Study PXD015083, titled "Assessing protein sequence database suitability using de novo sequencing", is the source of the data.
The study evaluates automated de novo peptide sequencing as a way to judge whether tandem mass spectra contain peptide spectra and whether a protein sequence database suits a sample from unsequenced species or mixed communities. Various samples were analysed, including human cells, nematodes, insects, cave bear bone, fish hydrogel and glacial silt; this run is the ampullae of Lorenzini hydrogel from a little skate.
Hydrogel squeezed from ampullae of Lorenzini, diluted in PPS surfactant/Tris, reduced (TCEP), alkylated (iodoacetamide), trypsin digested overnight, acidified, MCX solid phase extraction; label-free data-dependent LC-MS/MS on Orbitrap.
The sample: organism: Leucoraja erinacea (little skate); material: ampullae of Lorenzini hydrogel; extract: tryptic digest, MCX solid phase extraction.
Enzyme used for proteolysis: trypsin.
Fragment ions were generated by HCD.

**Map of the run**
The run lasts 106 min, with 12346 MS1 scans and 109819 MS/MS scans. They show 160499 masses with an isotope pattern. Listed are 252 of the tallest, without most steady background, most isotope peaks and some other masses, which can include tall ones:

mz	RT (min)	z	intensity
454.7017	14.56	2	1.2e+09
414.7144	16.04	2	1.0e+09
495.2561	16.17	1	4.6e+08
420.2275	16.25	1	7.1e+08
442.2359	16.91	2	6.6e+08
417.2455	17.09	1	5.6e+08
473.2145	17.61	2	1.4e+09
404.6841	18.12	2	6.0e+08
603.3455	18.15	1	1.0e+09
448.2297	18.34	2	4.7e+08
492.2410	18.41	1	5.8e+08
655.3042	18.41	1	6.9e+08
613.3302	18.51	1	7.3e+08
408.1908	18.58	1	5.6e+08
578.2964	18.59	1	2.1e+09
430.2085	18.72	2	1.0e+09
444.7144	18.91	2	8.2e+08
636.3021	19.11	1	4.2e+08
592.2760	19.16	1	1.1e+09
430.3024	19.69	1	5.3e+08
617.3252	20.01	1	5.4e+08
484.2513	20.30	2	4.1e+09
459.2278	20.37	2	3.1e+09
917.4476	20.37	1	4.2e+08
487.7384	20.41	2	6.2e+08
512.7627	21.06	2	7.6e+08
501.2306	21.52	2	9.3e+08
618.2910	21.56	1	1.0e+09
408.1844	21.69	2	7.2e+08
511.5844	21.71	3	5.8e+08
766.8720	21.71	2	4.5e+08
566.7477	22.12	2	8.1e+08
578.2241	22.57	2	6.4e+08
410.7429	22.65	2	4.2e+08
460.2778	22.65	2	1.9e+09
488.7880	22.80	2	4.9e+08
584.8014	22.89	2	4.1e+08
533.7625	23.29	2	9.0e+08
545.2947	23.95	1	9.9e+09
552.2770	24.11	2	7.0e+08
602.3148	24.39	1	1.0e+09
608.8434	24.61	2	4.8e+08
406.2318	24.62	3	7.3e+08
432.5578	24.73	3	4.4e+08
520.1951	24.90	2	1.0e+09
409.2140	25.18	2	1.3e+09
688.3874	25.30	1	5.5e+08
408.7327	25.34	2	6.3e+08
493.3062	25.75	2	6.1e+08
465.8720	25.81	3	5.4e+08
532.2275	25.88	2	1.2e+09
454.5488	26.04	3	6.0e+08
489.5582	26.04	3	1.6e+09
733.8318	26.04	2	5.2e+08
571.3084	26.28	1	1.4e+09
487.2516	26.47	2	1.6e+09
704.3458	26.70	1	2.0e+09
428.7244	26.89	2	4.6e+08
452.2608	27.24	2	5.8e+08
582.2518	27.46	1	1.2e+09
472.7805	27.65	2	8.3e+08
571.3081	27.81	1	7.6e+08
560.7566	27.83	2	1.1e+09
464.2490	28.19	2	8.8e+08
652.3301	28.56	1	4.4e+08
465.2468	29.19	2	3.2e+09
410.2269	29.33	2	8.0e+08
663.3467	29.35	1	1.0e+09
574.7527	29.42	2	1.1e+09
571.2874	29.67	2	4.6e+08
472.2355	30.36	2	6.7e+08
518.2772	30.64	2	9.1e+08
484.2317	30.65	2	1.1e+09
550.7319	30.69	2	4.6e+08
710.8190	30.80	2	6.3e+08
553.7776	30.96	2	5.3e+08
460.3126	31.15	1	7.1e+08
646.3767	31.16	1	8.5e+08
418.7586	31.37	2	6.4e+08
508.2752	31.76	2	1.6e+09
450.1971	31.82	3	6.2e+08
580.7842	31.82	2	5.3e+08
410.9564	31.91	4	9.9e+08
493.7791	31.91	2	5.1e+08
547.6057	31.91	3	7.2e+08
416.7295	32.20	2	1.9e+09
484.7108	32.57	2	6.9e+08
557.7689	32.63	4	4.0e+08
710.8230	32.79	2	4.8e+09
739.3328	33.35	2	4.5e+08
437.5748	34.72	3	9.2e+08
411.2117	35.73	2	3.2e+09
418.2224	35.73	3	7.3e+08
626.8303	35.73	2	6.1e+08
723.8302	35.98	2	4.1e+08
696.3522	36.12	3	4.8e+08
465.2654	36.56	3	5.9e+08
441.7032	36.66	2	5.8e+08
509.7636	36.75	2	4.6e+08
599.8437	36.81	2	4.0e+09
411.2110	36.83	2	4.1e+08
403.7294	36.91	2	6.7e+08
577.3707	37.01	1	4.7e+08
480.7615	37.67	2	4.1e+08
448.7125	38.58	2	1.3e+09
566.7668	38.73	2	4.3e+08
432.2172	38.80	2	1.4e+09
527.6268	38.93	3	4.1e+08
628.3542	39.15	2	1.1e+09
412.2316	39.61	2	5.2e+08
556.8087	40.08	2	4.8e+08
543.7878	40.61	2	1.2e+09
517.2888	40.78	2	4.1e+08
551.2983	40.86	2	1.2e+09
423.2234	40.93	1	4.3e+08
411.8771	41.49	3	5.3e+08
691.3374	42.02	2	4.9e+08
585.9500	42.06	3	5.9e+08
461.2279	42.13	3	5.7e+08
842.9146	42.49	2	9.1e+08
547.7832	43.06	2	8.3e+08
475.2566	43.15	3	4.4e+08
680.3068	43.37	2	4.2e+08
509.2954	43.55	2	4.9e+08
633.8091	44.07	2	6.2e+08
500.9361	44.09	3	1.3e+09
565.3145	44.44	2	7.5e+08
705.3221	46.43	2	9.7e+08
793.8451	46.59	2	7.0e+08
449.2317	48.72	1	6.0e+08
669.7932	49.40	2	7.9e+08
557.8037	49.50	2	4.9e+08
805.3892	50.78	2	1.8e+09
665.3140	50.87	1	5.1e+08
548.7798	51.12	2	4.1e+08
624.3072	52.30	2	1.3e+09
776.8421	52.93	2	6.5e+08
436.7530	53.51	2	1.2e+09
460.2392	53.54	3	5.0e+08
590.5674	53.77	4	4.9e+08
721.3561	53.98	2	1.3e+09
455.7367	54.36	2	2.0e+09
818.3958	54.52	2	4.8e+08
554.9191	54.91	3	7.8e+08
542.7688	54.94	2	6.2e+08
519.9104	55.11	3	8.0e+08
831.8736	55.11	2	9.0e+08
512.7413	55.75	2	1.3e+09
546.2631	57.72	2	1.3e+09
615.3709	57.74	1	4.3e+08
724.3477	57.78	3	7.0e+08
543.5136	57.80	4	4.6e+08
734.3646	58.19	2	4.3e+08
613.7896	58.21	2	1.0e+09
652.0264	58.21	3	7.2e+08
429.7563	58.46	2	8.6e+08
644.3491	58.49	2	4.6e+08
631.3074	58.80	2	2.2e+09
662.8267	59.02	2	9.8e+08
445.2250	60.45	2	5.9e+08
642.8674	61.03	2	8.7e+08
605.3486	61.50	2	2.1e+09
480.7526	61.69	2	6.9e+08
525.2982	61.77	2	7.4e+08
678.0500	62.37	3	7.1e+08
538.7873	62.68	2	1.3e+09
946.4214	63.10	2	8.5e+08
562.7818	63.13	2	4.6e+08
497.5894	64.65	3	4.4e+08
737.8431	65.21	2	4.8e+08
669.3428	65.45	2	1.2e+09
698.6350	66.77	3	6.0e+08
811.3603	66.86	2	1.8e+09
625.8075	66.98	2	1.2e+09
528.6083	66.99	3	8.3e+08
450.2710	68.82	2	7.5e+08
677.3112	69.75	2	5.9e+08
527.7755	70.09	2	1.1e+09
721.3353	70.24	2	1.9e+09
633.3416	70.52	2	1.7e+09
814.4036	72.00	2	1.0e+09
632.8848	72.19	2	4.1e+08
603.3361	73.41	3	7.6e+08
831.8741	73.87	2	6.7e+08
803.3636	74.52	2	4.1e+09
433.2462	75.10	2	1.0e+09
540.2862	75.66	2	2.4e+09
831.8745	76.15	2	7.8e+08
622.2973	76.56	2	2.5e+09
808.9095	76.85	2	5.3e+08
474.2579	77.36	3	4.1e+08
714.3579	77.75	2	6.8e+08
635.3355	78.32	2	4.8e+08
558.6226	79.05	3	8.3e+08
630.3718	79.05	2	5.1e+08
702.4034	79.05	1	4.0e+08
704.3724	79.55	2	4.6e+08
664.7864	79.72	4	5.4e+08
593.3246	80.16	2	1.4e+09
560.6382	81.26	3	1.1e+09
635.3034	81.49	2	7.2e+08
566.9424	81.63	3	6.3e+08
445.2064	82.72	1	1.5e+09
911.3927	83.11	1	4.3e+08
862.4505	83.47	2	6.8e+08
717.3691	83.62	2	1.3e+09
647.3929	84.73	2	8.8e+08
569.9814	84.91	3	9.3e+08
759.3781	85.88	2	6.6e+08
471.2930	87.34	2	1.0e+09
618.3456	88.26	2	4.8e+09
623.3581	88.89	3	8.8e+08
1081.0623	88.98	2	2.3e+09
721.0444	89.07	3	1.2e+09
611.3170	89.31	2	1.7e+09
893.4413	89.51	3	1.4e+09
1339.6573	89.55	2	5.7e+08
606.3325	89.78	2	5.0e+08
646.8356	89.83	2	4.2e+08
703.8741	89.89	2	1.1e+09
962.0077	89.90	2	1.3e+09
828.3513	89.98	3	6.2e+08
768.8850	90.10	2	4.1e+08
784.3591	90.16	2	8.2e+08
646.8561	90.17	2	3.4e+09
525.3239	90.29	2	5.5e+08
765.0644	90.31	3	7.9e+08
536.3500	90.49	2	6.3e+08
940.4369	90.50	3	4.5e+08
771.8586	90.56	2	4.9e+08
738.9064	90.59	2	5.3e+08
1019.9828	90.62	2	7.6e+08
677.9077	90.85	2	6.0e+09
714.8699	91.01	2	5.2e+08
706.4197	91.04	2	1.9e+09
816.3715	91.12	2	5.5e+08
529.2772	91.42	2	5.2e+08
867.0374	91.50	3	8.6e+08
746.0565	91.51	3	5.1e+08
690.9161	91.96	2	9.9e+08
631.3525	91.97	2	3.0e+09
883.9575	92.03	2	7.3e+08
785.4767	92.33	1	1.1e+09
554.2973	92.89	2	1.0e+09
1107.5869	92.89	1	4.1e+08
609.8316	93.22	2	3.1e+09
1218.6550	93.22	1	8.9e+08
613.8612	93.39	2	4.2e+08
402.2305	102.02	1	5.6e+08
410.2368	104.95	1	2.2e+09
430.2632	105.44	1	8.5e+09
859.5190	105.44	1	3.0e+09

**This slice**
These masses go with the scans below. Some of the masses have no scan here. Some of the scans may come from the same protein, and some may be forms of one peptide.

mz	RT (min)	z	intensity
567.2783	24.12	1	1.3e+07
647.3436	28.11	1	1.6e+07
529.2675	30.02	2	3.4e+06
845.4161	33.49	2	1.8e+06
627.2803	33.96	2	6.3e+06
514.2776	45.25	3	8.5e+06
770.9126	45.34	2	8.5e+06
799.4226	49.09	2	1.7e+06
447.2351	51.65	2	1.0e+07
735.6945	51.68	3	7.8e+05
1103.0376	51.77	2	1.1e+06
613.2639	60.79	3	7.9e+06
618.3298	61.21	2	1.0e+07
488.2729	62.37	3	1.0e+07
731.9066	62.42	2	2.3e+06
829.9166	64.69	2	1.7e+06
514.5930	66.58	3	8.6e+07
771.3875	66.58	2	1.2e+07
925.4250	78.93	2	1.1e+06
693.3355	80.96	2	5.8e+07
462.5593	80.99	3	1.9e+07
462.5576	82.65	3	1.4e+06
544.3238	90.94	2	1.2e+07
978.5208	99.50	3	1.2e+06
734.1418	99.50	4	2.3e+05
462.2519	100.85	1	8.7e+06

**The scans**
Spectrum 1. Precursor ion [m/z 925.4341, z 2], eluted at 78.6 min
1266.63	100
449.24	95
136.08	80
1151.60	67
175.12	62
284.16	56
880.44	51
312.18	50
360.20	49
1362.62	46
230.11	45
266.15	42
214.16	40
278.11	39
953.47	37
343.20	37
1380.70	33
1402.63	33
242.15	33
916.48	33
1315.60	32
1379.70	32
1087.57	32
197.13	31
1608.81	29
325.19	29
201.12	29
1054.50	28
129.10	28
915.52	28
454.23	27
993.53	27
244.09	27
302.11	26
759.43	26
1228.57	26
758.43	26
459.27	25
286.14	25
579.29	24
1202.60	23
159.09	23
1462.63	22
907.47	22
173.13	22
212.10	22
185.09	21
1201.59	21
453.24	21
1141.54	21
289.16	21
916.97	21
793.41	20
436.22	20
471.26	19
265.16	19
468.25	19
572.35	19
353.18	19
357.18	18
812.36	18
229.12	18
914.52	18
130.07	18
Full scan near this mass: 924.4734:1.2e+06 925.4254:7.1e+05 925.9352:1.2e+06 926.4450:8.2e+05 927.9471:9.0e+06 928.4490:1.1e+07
Peaks accounted for: y1+ +R 175.12, y3+ +GG 289.16, y4+ +A 360.20, y5+ +V 459.27, y6+ +L 572.35, y7+ +W 758.43, y9+ +GV 914.52, y12+ +DGD 1201.59, b2+ +LD 229.12, b3+ +G 286.14, b4+ +A 357.18, a2+ 201.12, immonium W 159.09, y7+ isotope 759.43, y9+ isotope 915.52, y12+ isotope 1202.60
Shortlist:
* LDGAMC(cam)DGDGVWLVAGGR selected as M+1 90%
Source protein: Hemopexin (E7CQ99, Leucoraja erinaceus)

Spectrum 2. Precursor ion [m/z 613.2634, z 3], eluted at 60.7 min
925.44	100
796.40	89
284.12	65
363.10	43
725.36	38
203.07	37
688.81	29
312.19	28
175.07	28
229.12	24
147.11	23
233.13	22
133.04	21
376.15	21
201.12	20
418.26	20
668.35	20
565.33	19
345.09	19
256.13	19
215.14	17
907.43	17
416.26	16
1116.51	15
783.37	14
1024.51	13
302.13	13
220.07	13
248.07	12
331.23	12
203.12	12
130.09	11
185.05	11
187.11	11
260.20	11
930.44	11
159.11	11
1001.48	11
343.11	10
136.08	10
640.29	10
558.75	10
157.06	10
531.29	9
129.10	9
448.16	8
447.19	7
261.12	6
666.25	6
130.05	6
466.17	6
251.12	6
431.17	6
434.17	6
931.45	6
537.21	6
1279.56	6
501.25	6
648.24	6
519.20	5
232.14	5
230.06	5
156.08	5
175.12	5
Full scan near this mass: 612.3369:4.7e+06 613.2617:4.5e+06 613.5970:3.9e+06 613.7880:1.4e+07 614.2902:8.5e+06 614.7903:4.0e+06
Peaks accounted for: y1+ +R 175.12, y2+ +G 232.14, y4+ +AL 416.26, y5+ +D 531.29, y6+ +H 668.35, y7+ +D 783.37, y8+ +F 930.44, y9+ +A 1001.48, y9++ 501.25, y10+ +D 1116.51, y10++ 558.75, y11+ +Y 1279.56, y11++ 640.29, y12++ +P 688.81, b2+ +C(cam)S 248.07, b3+ +D 363.10, b2-H2O+ 230.06, b3-H2O+ 345.09, a1+ 133.04, a2+ 220.07, SDV-H2O internal 284.12, SDV internal 302.13, PYD internal 376.15, PYDA internal 447.19, immonium Y 136.08
Shortlist:
* C(cam)SDVPYDAFDHDALGR 99%
Source protein: Hemopexin (E7CQ99, Leucoraja erinaceus)

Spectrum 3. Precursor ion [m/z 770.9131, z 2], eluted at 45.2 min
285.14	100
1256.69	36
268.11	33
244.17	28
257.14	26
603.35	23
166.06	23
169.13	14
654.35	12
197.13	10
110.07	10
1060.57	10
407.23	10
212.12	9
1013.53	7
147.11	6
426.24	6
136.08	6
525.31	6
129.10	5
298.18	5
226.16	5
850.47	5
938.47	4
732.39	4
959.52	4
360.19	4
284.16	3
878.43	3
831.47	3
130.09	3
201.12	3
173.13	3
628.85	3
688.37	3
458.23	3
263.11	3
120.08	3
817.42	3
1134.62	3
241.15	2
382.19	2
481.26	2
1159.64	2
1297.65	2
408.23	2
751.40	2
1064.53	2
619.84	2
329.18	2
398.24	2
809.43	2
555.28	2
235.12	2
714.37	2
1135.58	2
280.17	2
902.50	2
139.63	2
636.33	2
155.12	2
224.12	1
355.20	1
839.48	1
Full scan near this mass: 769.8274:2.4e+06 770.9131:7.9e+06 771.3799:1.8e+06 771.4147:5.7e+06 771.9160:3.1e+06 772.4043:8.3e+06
Peaks accounted for: y1+ +K 147.11, y2+ +P 244.17, y3+ +Y 407.23, y5+ +PV 603.35, y6+ +E 732.39, y7+ +V 831.47, y8+ +A 902.50, y9+ +G 959.52, y10+ +T 1060.57, y11+ +V 1159.64, y12+ +P 1256.69, y12++ 628.85, b2+ +FH 285.14, b3+ +P 382.19, b4+ +V 481.26, b8+ 809.43, b9+ +E 938.47, b12+ +PVY 1297.65, y1-H2O+ 129.10, y1-NH3+ 130.09, y2-H2O+ 226.16, y12-H2O++ 619.84, y13-H2O++ 688.37, a2+ 257.14, PV-CO internal 169.13, VT-CO internal 173.13, PV internal 197.13, VT internal 201.12, HP internal 235.12, PVT-H2O internal 280.17, PVT internal 298.18, VTGA internal 329.18, PVTG internal 355.20, PVY internal 360.19, PVTGA internal 426.24, PVTGAV internal 525.31, immonium H 110.07, immonium F 120.08, immonium Y 136.08
Shortlist:
* FHPVTGAVEPVYPK 99%
Source protein: Hemopexin (E7CQ99, Leucoraja erinaceus)

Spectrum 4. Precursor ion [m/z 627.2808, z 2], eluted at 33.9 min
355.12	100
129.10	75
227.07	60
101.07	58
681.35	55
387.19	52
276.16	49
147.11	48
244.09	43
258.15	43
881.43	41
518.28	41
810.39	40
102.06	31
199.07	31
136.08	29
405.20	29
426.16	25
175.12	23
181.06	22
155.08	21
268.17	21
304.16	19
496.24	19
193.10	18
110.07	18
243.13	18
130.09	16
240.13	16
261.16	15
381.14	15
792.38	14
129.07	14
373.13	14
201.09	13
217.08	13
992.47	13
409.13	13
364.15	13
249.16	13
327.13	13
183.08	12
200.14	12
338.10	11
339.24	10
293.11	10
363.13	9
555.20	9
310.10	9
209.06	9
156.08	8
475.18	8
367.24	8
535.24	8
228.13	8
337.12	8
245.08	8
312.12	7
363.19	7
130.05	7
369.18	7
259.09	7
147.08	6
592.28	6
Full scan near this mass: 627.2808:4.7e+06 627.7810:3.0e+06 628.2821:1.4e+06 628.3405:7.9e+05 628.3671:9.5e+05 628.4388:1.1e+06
Peaks accounted for: y1+ +K 147.11, y2+ +E 276.16, y3+ +E 405.20, y4+ +L 518.28, y5+ +Y 681.35, y6+ +E 810.39, y7+ +A 881.43, b2+ +ED 245.08, b3+ +Q 373.13, y1-H2O+ 129.10, y1-NH3+ 130.09, y2-H2O+ 258.15, y3-H2O+ 387.19, y6-H2O+ 792.38, y8-NH3+ 992.47, y8-H2O++ 496.24, b2-H2O+ 227.07, b3-H2O+ 355.12, b4-H2O+ 426.16, b5-H2O+ 555.20, a1+ 102.06, a2+ 217.08, AE-H2O internal 183.08, AE internal 201.09, LE internal 243.13, DQ internal 244.09, EE internal 259.09, EY internal 293.11, AEY internal 364.15, EYLE internal 535.24, immonium Q 101.07, immonium Y 136.08
Shortlist:
* EDQAEYLEEK 98%
Source protein: Heat shock protein 83 (LOC103508055, A0A1S3CZA5, Diaphorina citri)

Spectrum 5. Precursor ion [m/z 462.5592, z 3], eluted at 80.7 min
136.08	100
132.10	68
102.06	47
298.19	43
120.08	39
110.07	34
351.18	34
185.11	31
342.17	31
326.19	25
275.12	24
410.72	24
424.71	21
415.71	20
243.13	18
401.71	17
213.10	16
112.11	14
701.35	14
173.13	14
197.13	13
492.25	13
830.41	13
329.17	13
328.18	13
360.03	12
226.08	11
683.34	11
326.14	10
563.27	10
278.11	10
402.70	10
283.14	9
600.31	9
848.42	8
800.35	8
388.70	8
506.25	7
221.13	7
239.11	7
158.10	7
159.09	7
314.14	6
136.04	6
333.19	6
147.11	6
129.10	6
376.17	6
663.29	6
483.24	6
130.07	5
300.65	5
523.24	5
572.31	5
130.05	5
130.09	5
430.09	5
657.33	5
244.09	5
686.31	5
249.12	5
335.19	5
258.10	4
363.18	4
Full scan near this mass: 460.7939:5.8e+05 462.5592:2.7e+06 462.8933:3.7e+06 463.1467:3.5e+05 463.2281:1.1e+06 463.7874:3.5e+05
Peaks accounted for: y1+ +L 132.10, b4+ 600.31, b4++ 300.65, b5+ +T 701.35, b5++ 351.18, b6+ +F 848.42, b6++ 424.71, b7++ +Y 506.25, b8++ +N 563.27, y2-H2O+ 243.13, b5-H2O+ 683.34, b5-H2O++ 342.17, b6-H2O+ 830.41, b6-H2O++ 415.71, a4+ 572.31, immonium E 102.06, immonium H 110.07, immonium F 120.08, immonium Y 136.08, immonium W 159.09
Shortlist:
* IWYHTFYNEL 90%
Source protein: Beta-actin-like protein 2 (ACTBL2, Q562R1, Homo sapiens)

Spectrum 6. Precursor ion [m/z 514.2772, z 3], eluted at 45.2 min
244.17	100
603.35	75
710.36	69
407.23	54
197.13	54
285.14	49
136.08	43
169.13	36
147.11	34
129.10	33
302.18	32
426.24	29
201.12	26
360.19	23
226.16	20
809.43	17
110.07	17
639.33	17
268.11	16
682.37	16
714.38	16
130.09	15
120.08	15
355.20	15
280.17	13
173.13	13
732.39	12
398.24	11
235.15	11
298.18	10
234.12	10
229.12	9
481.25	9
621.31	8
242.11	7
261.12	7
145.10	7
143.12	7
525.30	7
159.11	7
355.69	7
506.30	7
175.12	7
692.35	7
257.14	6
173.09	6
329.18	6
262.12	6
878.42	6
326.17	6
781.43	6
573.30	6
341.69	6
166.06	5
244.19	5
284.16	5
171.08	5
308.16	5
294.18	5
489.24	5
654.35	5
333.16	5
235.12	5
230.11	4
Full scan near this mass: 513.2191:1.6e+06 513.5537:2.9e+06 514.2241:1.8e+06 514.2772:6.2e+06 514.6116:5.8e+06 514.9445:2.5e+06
Same neutral mass as scan 3, at another charge and at about the same time. Shared peaks include that scan's b2+, b4+, b8+, y1+, y2+, y3+, y5+ and y6+.
Peaks accounted for: y1+ +K 147.11, y2+ +P 244.17, y3+ +Y 407.23, y4+ +V 506.30, y5+ +P 603.35, y5++ 302.18, y6+ +E 732.39, b2+ +FH 285.14, b4+ +PV 481.25, b6+ +TG 639.33, b7+ +A 710.36, b7++ 355.69, b8+ +V 809.43, y1-H2O+ 129.10, y1-NH3+ 130.09, y2-H2O+ 226.16, y6-H2O+ 714.38, b6-H2O+ 621.31, b7-H2O+ 692.35, a2+ 257.14, a7+ 682.37, a8+ 781.43, PV-CO internal 169.13, VT-CO internal 173.13, PV internal 197.13, VT internal 201.12, VE internal 229.12, TGA internal 230.11, HP internal 235.12, YP internal 261.12, PVT-H2O internal 280.17, PVT internal 298.18, VEP-H2O internal 308.16, VEP internal 326.17, VTGA internal 329.18, PVTG internal 355.20, PVY internal 360.19, PVTGA internal 426.24, PVTGAV internal 525.30, immonium H 110.07, immonium F 120.08, immonium Y 136.08
Shortlist:
* FHPVTGAVEPVYPK 99%
Source protein: Hemopexin (E7CQ99, Leucoraja erinaceus)

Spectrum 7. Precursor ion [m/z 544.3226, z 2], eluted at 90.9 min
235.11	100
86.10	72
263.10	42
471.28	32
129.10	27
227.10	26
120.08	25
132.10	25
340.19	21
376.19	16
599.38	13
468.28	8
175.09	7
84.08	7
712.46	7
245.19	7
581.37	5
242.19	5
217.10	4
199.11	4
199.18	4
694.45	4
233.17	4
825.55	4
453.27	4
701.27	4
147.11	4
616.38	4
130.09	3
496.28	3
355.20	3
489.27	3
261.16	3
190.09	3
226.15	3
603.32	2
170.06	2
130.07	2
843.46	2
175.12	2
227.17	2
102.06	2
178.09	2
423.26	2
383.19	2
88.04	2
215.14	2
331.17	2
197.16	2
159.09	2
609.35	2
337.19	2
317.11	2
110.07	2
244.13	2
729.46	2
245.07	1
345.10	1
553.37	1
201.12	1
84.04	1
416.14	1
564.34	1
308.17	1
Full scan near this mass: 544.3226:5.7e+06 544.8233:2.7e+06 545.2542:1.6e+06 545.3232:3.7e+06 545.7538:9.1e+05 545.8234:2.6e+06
Peaks accounted for: y1+ +L 132.10, y2+ +I 245.19, y4+ +PE 471.28, y5+ +K 599.38, y6+ +L 712.46, y7+ +L 825.55, b2+ +DF 263.10, b3+ +L 376.19, b4+ +L 489.27, b7+ +KPE 843.46, y2-H2O+ 227.17, y4-H2O+ 453.27, y5-H2O+ 581.37, y6-H2O+ 694.45, a1+ 88.04, a2+ 235.11, PE-CO internal 199.11, KP internal 226.15, PE internal 227.10, FL-CO internal 233.17, LK internal 242.19, FL internal 261.16, KPE-H2O internal 337.19, PEI internal 340.19, KPE internal 355.20, LKPE internal 468.28, immonium E-H2O 84.04, immonium K-NH3 84.08, immonium L/I 86.10, immonium E 102.06, immonium F 120.08
Shortlist:
* DFLLKPEIL 50%
* DFLLKPELL 50%
Mass alone cannot separate the I and L versions.
Source protein: ATP-dependent RNA helicase DDX39A (DDX39A, O00148, Homo sapiens) (or a close relative)

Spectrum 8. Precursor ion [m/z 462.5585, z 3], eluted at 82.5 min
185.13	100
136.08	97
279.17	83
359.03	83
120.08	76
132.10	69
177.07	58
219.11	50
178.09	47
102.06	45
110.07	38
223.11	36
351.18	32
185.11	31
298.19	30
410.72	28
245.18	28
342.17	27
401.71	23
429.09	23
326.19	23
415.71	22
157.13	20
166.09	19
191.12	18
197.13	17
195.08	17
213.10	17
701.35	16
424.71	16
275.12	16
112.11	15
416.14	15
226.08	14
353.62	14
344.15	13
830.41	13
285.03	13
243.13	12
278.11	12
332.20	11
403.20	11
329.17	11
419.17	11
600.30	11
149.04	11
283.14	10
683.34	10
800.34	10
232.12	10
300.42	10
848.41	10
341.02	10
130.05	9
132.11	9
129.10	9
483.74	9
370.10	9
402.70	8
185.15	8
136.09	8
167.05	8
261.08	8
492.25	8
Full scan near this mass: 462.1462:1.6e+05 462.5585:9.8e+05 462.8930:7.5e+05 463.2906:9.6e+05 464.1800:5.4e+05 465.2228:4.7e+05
Peaks accounted for: y1+ +L 132.10, b4+ 600.30, b5+ +T 701.35, b5++ 351.18, b6+ +F 848.41, b6++ 424.71, y2-H2O+ 243.13, b5-H2O+ 683.34, b5-H2O++ 342.17, b6-H2O+ 830.41, b6-H2O++ 415.71, immonium E 102.06, immonium H 110.07, immonium F 120.08, immonium Y 136.08
Shortlist:
* IWYHTFYNEL 40%
Source protein: Beta-actin-like protein 2 (ACTBL2, Q562R1, Homo sapiens), if the peptide is right

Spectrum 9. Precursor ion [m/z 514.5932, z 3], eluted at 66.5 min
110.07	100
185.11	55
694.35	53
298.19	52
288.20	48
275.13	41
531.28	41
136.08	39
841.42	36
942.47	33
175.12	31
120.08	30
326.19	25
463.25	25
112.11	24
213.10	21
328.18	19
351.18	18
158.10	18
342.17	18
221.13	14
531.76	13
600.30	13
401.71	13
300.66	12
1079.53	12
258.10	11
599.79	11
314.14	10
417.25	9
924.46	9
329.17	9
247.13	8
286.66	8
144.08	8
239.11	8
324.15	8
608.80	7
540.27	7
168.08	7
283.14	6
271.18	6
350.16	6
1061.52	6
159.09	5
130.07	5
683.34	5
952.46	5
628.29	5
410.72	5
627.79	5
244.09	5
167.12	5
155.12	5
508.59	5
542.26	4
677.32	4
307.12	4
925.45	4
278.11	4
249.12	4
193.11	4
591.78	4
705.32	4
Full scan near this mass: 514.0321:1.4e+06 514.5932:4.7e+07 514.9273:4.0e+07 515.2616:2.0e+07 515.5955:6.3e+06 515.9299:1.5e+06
Peaks accounted for: y1+ +R 175.12, y2+ +L 288.20, y3+ +E 417.25, y4+ +N 531.28, y5+ +Y 694.35, y6+ +F 841.42, y7+ +T 942.47, y8+ +H 1079.53, y8++ 540.27, b4+ 600.30, b9++ 627.79, y2-NH3+ 271.18, y5-NH3+ 677.32, y7-H2O+ 924.46, y7-NH3+ 925.45, y8-H2O+ 1061.52, TF-CO internal 221.13, HT internal 239.11, NE internal 244.09, TF internal 249.12, YN internal 278.11, immonium H 110.07, immonium F 120.08, immonium Y 136.08, immonium W 159.09, b9++ isotope 628.29
Shortlist:
* IWYHTFYNELR 90%
Source protein: Beta-actin-like protein 2 (ACTBL2, Q562R1, Homo sapiens)

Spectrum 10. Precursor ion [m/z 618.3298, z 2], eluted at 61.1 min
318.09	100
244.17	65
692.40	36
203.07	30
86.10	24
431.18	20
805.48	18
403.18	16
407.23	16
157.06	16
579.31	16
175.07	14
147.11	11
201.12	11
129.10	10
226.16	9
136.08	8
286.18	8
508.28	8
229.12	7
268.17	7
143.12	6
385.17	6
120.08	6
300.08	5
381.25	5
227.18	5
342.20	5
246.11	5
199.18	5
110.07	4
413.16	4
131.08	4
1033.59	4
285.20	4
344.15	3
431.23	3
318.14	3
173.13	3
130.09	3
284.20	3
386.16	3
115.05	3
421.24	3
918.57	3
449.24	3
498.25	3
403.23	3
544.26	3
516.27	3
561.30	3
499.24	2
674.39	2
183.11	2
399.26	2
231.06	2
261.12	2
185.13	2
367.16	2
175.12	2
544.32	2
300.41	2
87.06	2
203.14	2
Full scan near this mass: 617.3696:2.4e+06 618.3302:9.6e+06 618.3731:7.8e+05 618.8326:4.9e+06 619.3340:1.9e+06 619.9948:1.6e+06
Peaks accounted for: y1+ +K 147.11, y2+ +P 244.17, y3+ +Y 407.23, y4+ +T 508.28, y5+ +A 579.31, y6+ +I 692.40, y7+ +L 805.48, y8+ +L 918.57, y9+ +D 1033.59, b2+ +SD 203.07, b3+ +D 318.09, b4+ +L 431.18, b5+ +L 544.26, y1-H2O+ 129.10, y1-NH3+ 130.09, y2-H2O+ 226.16, y5-H2O+ 561.30, y6-H2O+ 674.39, b3-H2O+ 300.08, b4-H2O+ 413.16, a2+ 175.07, a4+ 403.18, a5+ 516.27, IA internal 185.13, LL-CO internal 199.18, DL-CO internal 201.12, LL internal 227.18, DL internal 229.12, DD internal 231.06, YP internal 261.12, IAT-H2O internal 268.17, IAT internal 286.18, DLL internal 342.20, DDL internal 344.15, LIAT internal 399.26, IATY internal 449.24, immonium L/I 86.10, immonium Y 136.08
Shortlist:
* SDDLLIATYPK 99%
Source protein: Sulfotransferase (SULT1C4, A0A452RQW0, Ursus americanus)

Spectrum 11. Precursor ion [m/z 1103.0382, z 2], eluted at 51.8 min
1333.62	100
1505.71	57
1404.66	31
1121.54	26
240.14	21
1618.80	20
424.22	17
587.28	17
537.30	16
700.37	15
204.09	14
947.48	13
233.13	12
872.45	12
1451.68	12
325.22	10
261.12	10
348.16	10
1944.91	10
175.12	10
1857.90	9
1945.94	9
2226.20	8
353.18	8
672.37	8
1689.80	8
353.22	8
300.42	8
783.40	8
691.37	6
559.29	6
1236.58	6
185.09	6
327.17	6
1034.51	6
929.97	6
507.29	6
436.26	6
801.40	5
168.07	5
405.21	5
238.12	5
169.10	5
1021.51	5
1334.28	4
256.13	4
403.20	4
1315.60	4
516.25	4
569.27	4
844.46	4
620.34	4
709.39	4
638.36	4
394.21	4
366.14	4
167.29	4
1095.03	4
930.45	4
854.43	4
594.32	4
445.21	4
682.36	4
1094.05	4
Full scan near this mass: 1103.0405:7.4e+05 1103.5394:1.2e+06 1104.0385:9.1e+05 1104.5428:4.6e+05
Peaks accounted for: y1+ +R 175.12, y3+ +TE 405.21, y9+ 947.48, y10+ +S 1034.51, y11+ +S 1121.54, y12+ +D 1236.58, y13+ +P 1333.62, y14+ +A 1404.66, y15+ +T 1505.71, y16+ +I 1618.80, y17+ +A 1689.80, y19+ +PA 1857.90, y21++ +PS 1021.51, b2+ +YP 261.12, b3+ +S 348.16, b4+ +P 445.21, b5+ +A 516.25, b6+ +A 587.28, b7+ +I 700.37, b8+ +T 801.40, b9+ +A 872.45, y9-NH3+ 930.45, y13-H2O+ 1315.60, b6-H2O+ 569.27, b7-H2O+ 682.36, b8-H2O+ 783.40, b9-H2O+ 854.43, a2+ 233.13, a6+ 559.29, a7+ 672.37, a9+ 844.46, PA internal 169.10, PS internal 185.09, SPA-H2O internal 238.12, PAA internal 240.14, SPA internal 256.13, SPAA internal 327.17, PSPA internal 353.18, PAAI internal 353.22, PSPAA internal 424.22, PSPAAI internal 537.30
Shortlist:
* YPSPAAITAPDSSPTTGSVTER 99%
Source protein: Hemopexin (E7CQ99, Leucoraja erinaceus)

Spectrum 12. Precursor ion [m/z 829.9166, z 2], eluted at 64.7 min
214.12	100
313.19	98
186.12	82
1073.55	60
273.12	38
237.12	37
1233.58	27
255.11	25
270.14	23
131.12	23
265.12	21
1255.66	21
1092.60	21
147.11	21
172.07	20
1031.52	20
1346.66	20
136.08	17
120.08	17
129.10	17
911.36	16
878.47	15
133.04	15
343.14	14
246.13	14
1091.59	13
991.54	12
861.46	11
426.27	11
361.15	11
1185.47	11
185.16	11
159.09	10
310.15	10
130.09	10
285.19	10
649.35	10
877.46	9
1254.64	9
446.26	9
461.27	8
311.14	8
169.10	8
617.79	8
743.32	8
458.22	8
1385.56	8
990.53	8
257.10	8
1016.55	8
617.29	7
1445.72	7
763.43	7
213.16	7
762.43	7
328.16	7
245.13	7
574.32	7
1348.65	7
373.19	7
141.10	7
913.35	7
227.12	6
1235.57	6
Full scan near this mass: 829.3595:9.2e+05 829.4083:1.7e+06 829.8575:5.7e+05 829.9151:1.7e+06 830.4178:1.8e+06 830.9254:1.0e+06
Peaks accounted for: y1+ +K 147.11, y4+ +NTV 461.27, y6+ +ST 649.35, y7+ +L 762.43, y8+ +D 877.46, y10+ +TL 1091.59, y11+ +Y 1254.64, b2+ +GN 172.07, b3+ +T 273.12, y1-H2O+ 129.10, y1-NH3+ 130.09, b3-H2O+ 255.11, a3+ 245.13, immonium Y 136.08, y7+ isotope 763.43, y8+ isotope 878.47, y10+ isotope 1092.60
Shortlist:
* GNTMYTLDLSTNTVK selected as M+1 90%
Source protein: Hemopexin (E7CQ99, Leucoraja erinaceus)

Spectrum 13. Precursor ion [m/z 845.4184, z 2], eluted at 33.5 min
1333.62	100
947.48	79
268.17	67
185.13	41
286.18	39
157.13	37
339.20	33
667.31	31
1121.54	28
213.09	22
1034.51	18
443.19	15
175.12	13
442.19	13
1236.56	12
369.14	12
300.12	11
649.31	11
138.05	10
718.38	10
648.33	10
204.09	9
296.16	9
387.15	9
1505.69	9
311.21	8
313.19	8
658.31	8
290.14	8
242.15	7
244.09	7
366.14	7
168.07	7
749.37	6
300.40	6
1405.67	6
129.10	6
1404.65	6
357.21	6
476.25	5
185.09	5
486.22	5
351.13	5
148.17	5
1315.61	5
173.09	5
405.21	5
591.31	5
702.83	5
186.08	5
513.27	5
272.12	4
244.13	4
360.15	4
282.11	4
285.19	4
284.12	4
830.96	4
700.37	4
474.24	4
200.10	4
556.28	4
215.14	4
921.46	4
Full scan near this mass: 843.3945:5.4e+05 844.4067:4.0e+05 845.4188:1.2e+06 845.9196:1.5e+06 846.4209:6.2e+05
Compared with scan 11, the neutral mass is about 515.24 Da lighter. The peaks in common include that scan's y1+, y3+, y9+, y10+, y11+, y12+, y13+ and y14+. Moved by the same mass: scan 11's b7+ to 185.13 (b2+ here), b9+ to 357.21 (b4+ here).
Peaks accounted for: y1+ +R 175.12, y3+ +TE 405.21, y5+ +SV 591.31, y6+ +G 648.33, y7+ +T 749.37, y9+ +PT 947.48, y9++ 474.24, y10+ +S 1034.51, y11+ +S 1121.54, y12+ +D 1236.56, y13+ +P 1333.62, y13++ 667.31, y14+ +A 1404.65, y14++ 702.83, b2+ +AI 185.13, b3+ +T 286.18, b4+ +A 357.21, y13-H2O+ 1315.61, y13-H2O++ 658.31, b3-H2O+ 268.17, b4-H2O+ 339.20, a2+ 157.13, TA internal 173.09, SP internal 185.09, PD internal 213.09, IT internal 215.14, GSV internal 244.13, SSP internal 272.12, PDS-H2O internal 282.11, APD internal 284.12, PDS internal 300.12, PDSS internal 387.15
Shortlist:
* AITAPDSSPTTGSVTER 99%
Source protein: Hemopexin (E7CQ99, Leucoraja erinaceus)

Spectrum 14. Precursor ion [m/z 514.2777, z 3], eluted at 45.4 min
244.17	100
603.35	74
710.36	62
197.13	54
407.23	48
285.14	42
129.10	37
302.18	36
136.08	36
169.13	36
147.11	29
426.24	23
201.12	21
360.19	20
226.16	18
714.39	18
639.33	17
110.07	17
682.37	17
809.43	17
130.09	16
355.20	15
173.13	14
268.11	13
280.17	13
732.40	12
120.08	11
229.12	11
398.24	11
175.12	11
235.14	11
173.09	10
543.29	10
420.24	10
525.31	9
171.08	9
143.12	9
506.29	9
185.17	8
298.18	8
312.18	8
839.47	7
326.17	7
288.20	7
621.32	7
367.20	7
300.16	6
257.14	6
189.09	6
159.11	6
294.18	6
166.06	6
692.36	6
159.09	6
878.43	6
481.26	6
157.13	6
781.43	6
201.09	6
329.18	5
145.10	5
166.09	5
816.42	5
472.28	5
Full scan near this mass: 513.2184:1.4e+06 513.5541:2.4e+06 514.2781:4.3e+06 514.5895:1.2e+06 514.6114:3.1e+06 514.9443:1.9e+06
The same neutral mass as scan 3, in a different charge state and at about the same time. The peaks in common include that scan's b2+, b4+, b8+, y1+, y2+, y3+, y5+ and y6+.
Peaks accounted for: y1+ +K 147.11, y2+ +P 244.17, y3+ +Y 407.23, y4+ +V 506.29, y5+ +P 603.35, y5++ 302.18, y6+ +E 732.40, b2+ +FH 285.14, b4+ +PV 481.26, b6+ +TG 639.33, b7+ +A 710.36, b8+ +V 809.43, y1-H2O+ 129.10, y1-NH3+ 130.09, y2-H2O+ 226.16, y6-H2O+ 714.39, b6-H2O+ 621.32, a2+ 257.14, a7+ 682.37, PV-CO internal 169.13, VT-CO internal 173.13, PV internal 197.13, VT internal 201.12, VE internal 229.12, PVT-H2O internal 280.17, PVT internal 298.18, AVE internal 300.16, VEP internal 326.17, VTGA internal 329.18, PVTG internal 355.20, PVY internal 360.19, PVTGA internal 426.24, PVTGAV internal 525.31, immonium H 110.07, immonium F 120.08, immonium Y 136.08
Shortlist:
* FHPVTGAVEPVYPK 99%
Source protein: Hemopexin (E7CQ99, Leucoraja erinaceus)

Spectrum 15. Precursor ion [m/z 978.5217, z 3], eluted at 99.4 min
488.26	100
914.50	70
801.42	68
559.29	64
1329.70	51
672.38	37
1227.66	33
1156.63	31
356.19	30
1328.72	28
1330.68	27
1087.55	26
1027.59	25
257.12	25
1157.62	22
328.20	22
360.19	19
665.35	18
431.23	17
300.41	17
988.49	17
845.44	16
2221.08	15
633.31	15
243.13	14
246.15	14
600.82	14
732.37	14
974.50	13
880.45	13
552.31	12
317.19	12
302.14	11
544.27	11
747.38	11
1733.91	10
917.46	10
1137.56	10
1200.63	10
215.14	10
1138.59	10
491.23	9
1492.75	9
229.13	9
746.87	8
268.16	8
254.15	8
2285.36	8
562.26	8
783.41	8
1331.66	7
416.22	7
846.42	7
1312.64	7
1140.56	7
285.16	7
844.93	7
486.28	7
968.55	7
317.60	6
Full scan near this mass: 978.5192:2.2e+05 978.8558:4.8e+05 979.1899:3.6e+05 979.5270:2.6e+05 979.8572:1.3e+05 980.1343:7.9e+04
Peaks accounted for: y2+ +AR 246.15, y3+ +A 317.19, y4+ +N 431.23, y5+ +G 488.26, y6+ +A 559.29, y7+ +L 672.38, y8+ +E 801.42, y9+ +L 914.50, y10+ +I 1027.59, y11+ +E 1156.63, y12+ +A 1227.66, y13+ +T 1328.72, y16+ +EYL 1733.91, b4+ 285.16, b5+ +A 356.19, b7+ +PV 552.31, b9+ +YM 846.42, b10+ +A 917.46, b11+ +A 988.49, b12+ +V 1087.55, b13+ +L 1200.63, b14+ +E 1329.70, b15+ +Y 1492.75, y2-NH3+ 229.13, y8-H2O+ 783.41, a5+ 328.20, LT internal 215.14, LE internal 243.13, NAA internal 257.12, APV internal 268.16, TAE internal 302.14, PVY internal 360.19, PVYM internal 491.23, PVYMAA internal 633.31
Shortlist:
* VGAGAPVYMAAVLEYLTAEILELAGNAAR 99%
Source protein: Histone H2A type 2-A (H2AC18, Q6FI13, Homo sapiens) (or a close relative)

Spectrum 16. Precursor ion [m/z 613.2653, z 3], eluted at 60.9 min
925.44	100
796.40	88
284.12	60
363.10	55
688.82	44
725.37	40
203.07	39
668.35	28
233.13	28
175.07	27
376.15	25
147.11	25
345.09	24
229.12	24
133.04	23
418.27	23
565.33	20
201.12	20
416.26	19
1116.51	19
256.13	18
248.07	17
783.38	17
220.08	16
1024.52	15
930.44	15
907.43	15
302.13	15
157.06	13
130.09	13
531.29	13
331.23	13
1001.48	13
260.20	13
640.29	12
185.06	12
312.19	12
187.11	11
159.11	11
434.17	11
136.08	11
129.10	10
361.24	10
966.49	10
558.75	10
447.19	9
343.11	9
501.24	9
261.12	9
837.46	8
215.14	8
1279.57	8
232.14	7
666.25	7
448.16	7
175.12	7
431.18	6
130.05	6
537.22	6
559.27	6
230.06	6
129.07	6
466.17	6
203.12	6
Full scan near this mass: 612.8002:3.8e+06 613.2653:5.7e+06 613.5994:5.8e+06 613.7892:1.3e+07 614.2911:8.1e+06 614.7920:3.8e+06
Same precursor as scan 2 and at about the same time. The peaks in common include that scan's y8+, y9+, y9++, y10+, y10++, y11+, y11++ and y12++.
Peaks accounted for: y1+ +R 175.12, y2+ +G 232.14, y4+ +AL 416.26, y5+ +D 531.29, y6+ +H 668.35, y7+ +D 783.38, y8+ +F 930.44, y9+ +A 1001.48, y9++ 501.24, y10+ +D 1116.51, y10++ 558.75, y11+ +Y 1279.57, y11++ 640.29, y12++ +P 688.82, b2+ +C(cam)S 248.07, b3+ +D 363.10, b2-H2O+ 230.06, b3-H2O+ 345.09, a1+ 133.04, a2+ 220.08, SDV-H2O internal 284.12, SDV internal 302.13, PYD internal 376.15, PYDA internal 447.19, immonium Y 136.08
Shortlist:
* C(cam)SDVPYDAFDHDALGR 99%
Source protein: Hemopexin (E7CQ99, Leucoraja erinaceus)

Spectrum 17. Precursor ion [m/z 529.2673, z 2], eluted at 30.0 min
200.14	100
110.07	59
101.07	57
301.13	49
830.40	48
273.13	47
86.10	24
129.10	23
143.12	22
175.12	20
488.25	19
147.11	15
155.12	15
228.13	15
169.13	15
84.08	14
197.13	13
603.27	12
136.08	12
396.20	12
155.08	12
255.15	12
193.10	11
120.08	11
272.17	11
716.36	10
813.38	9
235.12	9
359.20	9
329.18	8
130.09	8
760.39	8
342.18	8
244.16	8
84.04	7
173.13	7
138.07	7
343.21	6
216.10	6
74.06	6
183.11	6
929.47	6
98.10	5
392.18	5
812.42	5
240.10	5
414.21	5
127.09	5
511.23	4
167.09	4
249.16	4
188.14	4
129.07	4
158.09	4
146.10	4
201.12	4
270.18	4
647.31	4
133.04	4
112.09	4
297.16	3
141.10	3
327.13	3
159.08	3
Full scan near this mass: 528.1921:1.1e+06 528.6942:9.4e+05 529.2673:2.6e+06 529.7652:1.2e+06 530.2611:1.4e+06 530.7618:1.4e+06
Peaks accounted for: y1+ +R 175.12, y2+ +P 272.17, y3+ +S 359.20, y4+ +E 488.25, y5+ +D 603.27, y6+ +L 716.36, y7+ +N 830.40, y8+ +V 929.47, b1+ +(cam)-A 129.07, b2+ +V 228.13, b3+ +N 342.18, y1-NH3+ 158.09, y2-NH3+ 255.15, y7-NH3+ 813.38, a1+ 101.07, a2+ 200.14, immonium E-H2O 84.04, immonium L/I 86.10, immonium R-NH3 112.09
Shortlist:
* (cam)-AVNLDESPR 85%
Source protein: Hemopexin (E7CQ99, Leucoraja erinaceus)

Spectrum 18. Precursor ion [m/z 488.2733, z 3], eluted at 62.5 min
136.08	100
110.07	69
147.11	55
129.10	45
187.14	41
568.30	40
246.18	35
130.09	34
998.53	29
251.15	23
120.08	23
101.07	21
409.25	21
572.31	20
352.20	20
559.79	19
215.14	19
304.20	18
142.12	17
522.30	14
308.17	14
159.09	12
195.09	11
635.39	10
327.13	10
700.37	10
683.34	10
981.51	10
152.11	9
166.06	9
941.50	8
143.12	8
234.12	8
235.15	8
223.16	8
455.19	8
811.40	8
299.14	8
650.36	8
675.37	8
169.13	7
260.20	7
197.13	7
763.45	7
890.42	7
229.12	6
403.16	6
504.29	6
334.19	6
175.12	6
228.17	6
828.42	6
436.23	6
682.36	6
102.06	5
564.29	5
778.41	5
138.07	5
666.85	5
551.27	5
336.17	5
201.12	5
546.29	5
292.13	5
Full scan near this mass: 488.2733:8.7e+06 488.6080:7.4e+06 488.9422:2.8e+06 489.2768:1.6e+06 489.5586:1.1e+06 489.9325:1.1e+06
Peaks accounted for: y1+ +K 147.11, y2+ +V 246.18, y3+ +Y 409.25, y4+ +Y 572.31, y5+ +Q 700.37, y6+ +Q 828.42, y8+ +GL 998.53, y9++ +H 568.30, y11++ +TL 675.37, b2+ +LT 215.14, b5+ +LHG 522.30, b6+ +L 635.39, b7+ +Q 763.45, y1-H2O+ 129.10, y1-NH3+ 130.09, y2-H2O+ 228.17, y5-NH3+ 683.34, y6-NH3+ 811.40, y8-NH3+ 981.51, y9-NH3++ 559.79, y11-NH3++ 666.85, b2-H2O+ 197.13, b5-H2O+ 504.29, a2+ 187.14, HG internal 195.09, LH-CO internal 223.16, LH internal 251.15, QY internal 292.13, YY-CO internal 299.14, LHG internal 308.17, YY internal 327.13, TLH-H2O internal 334.19, TLH internal 352.20, HGLQ internal 436.23, QYY internal 455.19, immonium Q 101.07, immonium H 110.07, immonium Y 136.08
Shortlist:
* LTLHGLQQYYVK 99%
Source protein: ATP-dependent RNA helicase DDX39A (DDX39A, O00148, Homo sapiens) (or a close relative)

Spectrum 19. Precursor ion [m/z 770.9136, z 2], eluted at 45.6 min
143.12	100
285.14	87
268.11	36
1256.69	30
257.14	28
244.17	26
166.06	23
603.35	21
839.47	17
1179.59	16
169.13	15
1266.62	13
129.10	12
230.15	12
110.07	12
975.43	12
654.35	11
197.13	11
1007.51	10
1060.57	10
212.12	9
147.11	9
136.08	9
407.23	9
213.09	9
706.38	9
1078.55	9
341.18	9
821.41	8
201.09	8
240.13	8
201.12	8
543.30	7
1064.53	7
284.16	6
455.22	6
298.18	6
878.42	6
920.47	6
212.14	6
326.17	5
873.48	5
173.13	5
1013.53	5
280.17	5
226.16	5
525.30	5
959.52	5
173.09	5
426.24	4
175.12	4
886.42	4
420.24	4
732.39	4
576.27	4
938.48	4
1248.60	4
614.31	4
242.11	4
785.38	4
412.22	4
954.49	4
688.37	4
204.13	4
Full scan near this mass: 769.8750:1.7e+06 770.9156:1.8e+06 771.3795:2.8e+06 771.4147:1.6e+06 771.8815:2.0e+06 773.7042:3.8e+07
The same precursor as scan 3 and at about the same time. The peaks in common include scan 3's b9+, y1+, y2+, y3+, y5+, y9+, y10+ and y12+.
Peaks accounted for: y1+ +K 147.11, y2+ +P 244.17, y3+ +Y 407.23, y5+ +PV 603.35, y9+ 959.52, y10+ +T 1060.57, y12+ +PV 1256.69, b2+ +FH 285.14, b9+ 938.48, y1-H2O+ 129.10, y2-H2O+ 226.16, y13-H2O++ 688.37, b9-H2O+ 920.47, a2+ 257.14, PVT-H2O internal 280.17, PVT internal 298.18, VEP internal 326.17, PVTGA internal 426.24, PVTGAV internal 525.30, immonium H 110.07, immonium Y 136.08
Shortlist:
* FHPVTGAVEPVYPK 99%
Source protein: Hemopexin (E7CQ99, Leucoraja erinaceus)

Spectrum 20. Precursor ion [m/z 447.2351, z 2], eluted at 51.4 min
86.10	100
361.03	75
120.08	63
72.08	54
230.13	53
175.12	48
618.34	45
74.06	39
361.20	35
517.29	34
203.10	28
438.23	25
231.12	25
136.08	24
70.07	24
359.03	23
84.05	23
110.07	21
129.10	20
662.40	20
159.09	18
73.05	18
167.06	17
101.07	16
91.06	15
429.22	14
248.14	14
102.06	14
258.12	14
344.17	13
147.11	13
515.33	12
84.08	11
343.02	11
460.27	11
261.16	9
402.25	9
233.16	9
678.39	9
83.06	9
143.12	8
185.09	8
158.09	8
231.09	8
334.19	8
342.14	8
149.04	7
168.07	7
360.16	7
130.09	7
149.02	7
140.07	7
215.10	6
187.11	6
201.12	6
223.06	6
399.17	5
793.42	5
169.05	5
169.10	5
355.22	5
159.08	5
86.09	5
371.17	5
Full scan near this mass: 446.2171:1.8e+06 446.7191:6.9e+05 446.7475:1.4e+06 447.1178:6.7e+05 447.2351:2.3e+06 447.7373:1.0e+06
Peaks accounted for: no assignments
Shortlist: unidentified

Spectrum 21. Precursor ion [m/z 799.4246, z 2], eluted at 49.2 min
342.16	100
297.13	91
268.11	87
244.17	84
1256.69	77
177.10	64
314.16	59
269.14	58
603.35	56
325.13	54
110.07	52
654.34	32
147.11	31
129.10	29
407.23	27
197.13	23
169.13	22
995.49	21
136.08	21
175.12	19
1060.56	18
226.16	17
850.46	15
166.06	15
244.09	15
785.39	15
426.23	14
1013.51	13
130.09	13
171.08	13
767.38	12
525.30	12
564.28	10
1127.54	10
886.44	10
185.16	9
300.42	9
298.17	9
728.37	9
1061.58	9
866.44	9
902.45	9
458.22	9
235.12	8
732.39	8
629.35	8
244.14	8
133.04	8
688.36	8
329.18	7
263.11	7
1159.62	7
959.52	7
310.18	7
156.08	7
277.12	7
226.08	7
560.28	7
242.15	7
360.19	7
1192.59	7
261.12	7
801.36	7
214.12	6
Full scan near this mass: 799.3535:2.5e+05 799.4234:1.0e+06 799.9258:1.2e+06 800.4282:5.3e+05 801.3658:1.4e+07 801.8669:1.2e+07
Relative to scan 19, the neutral mass is about 57.02 Da heavier. The peaks in common include scan 19's y1+, y2+, y3+, y5+, y9+, y10+ and y12+. Shifted by that mass: scan 19's b2+ to 342.16, b9+ to 995.49.
Peaks accounted for: y1+ +K 147.11, y2+ +P 244.17, y3+ +Y 407.23, y5+ +PV 603.35, y6+ +E 732.39, y9+ +GAV 959.52, y10+ +T 1060.56, y11+ +V 1159.62, y12+ +P 1256.69, b2+ +(cam)-FH 342.16, b7+ 767.38, b9+ +VE 995.49, y1-H2O+ 129.10, y1-NH3+ 130.09, y2-H2O+ 226.16, y13-H2O++ 688.36, a1+ 177.10, a2+ 314.16, PV-CO internal 169.13, PV internal 197.13, YP internal 261.12, PVT internal 298.17, VTGA internal 329.18, PVY internal 360.19, PVTGA internal 426.23, PVTGAV internal 525.30, immonium H 110.07, immonium Y 136.08
Shortlist:
* (cam)-FHPVTGAVEPVYPK 70%
Source protein: Hemopexin (E7CQ99, Leucoraja erinaceus), if the peptide is right

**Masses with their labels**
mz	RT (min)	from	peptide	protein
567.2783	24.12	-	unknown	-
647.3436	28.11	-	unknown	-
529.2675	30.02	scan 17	(cam)-AVNLDESPR	Hemopexin (E7CQ99)
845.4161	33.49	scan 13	AITAPDSSPTTGSVTER	Hemopexin (E7CQ99)
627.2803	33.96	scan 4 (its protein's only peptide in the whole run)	EDQAEYLEEK	Heat shock protein 83 (A0A1S3CZA5) (rests on one peptide)
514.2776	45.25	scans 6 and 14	FHPVTGAVEPVYPK	Hemopexin (E7CQ99)
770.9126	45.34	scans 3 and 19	FHPVTGAVEPVYPK	Hemopexin (E7CQ99)
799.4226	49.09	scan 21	(cam)-FHPVTGAVEPVYPK (uncertain)	Hemopexin (E7CQ99), if the peptide is right
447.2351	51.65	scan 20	unknown	-
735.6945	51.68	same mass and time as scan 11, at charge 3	YPSPAAITAPDSSPTTGSVTER	Hemopexin (E7CQ99)
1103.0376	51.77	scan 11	YPSPAAITAPDSSPTTGSVTER	Hemopexin (E7CQ99)
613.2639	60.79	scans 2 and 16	C(cam)SDVPYDAFDHDALGR	Hemopexin (E7CQ99)
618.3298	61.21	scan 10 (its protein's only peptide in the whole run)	SDDLLIATYPK	SULT1C4 (rests on one peptide)
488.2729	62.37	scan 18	LTLHGLQQYYVK	DDX39A (or a close relative)
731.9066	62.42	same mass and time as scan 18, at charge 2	LTLHGLQQYYVK	DDX39A (or a close relative)
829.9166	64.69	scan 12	GNTMYTLDLSTNTVK selected as M+1	Hemopexin (E7CQ99)
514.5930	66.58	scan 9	IWYHTFYNELR	ACTBL2
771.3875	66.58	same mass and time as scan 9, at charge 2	IWYHTFYNELR	ACTBL2
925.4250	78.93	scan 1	LDGAMC(cam)DGDGVWLVAGGR selected as M+1	Hemopexin (E7CQ99)
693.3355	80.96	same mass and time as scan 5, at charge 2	IWYHTFYNEL	ACTBL2
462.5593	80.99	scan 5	IWYHTFYNEL	ACTBL2
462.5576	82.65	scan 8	IWYHTFYNEL (only a guess)	ACTBL2, if the peptide is right
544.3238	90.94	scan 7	DFLLKPEIL (I or L uncertain)	DDX39A (or a close relative)
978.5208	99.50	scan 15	VGAGAPVYMAAVLEYLTAEILELAGNAAR	H2AC18 (or a close relative)
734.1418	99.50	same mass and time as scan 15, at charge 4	VGAGAPVYMAAVLEYLTAEILELAGNAAR	H2AC18 (or a close relative)
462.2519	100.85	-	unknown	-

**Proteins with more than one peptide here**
- Scans 1, 2, 3, 6, 11, 12, 13, 14, 16, 17 and 19: 7 peptides of Hemopexin (E7CQ99, Leucoraja erinaceus). These scans cover residues 162-176, 207-220, 249-264, 368-376, 389-406 and 410-431 of its 437 residues. Scan 21 may belong here too.
- Scans 5 and 9: 2 peptides of Beta-actin-like protein 2 (ACTBL2, Q562R1, Homo sapiens). These scans cover residues 86-96 of its 376 residues. Scan 8 may belong here too.
- Scans 7 and 18: 2 peptides of ATP-dependent RNA helicase DDX39A (DDX39A, O00148, Homo sapiens). These scans cover residues 48-56 and 256-267 of its 427 residues. Each could also come from a close relative.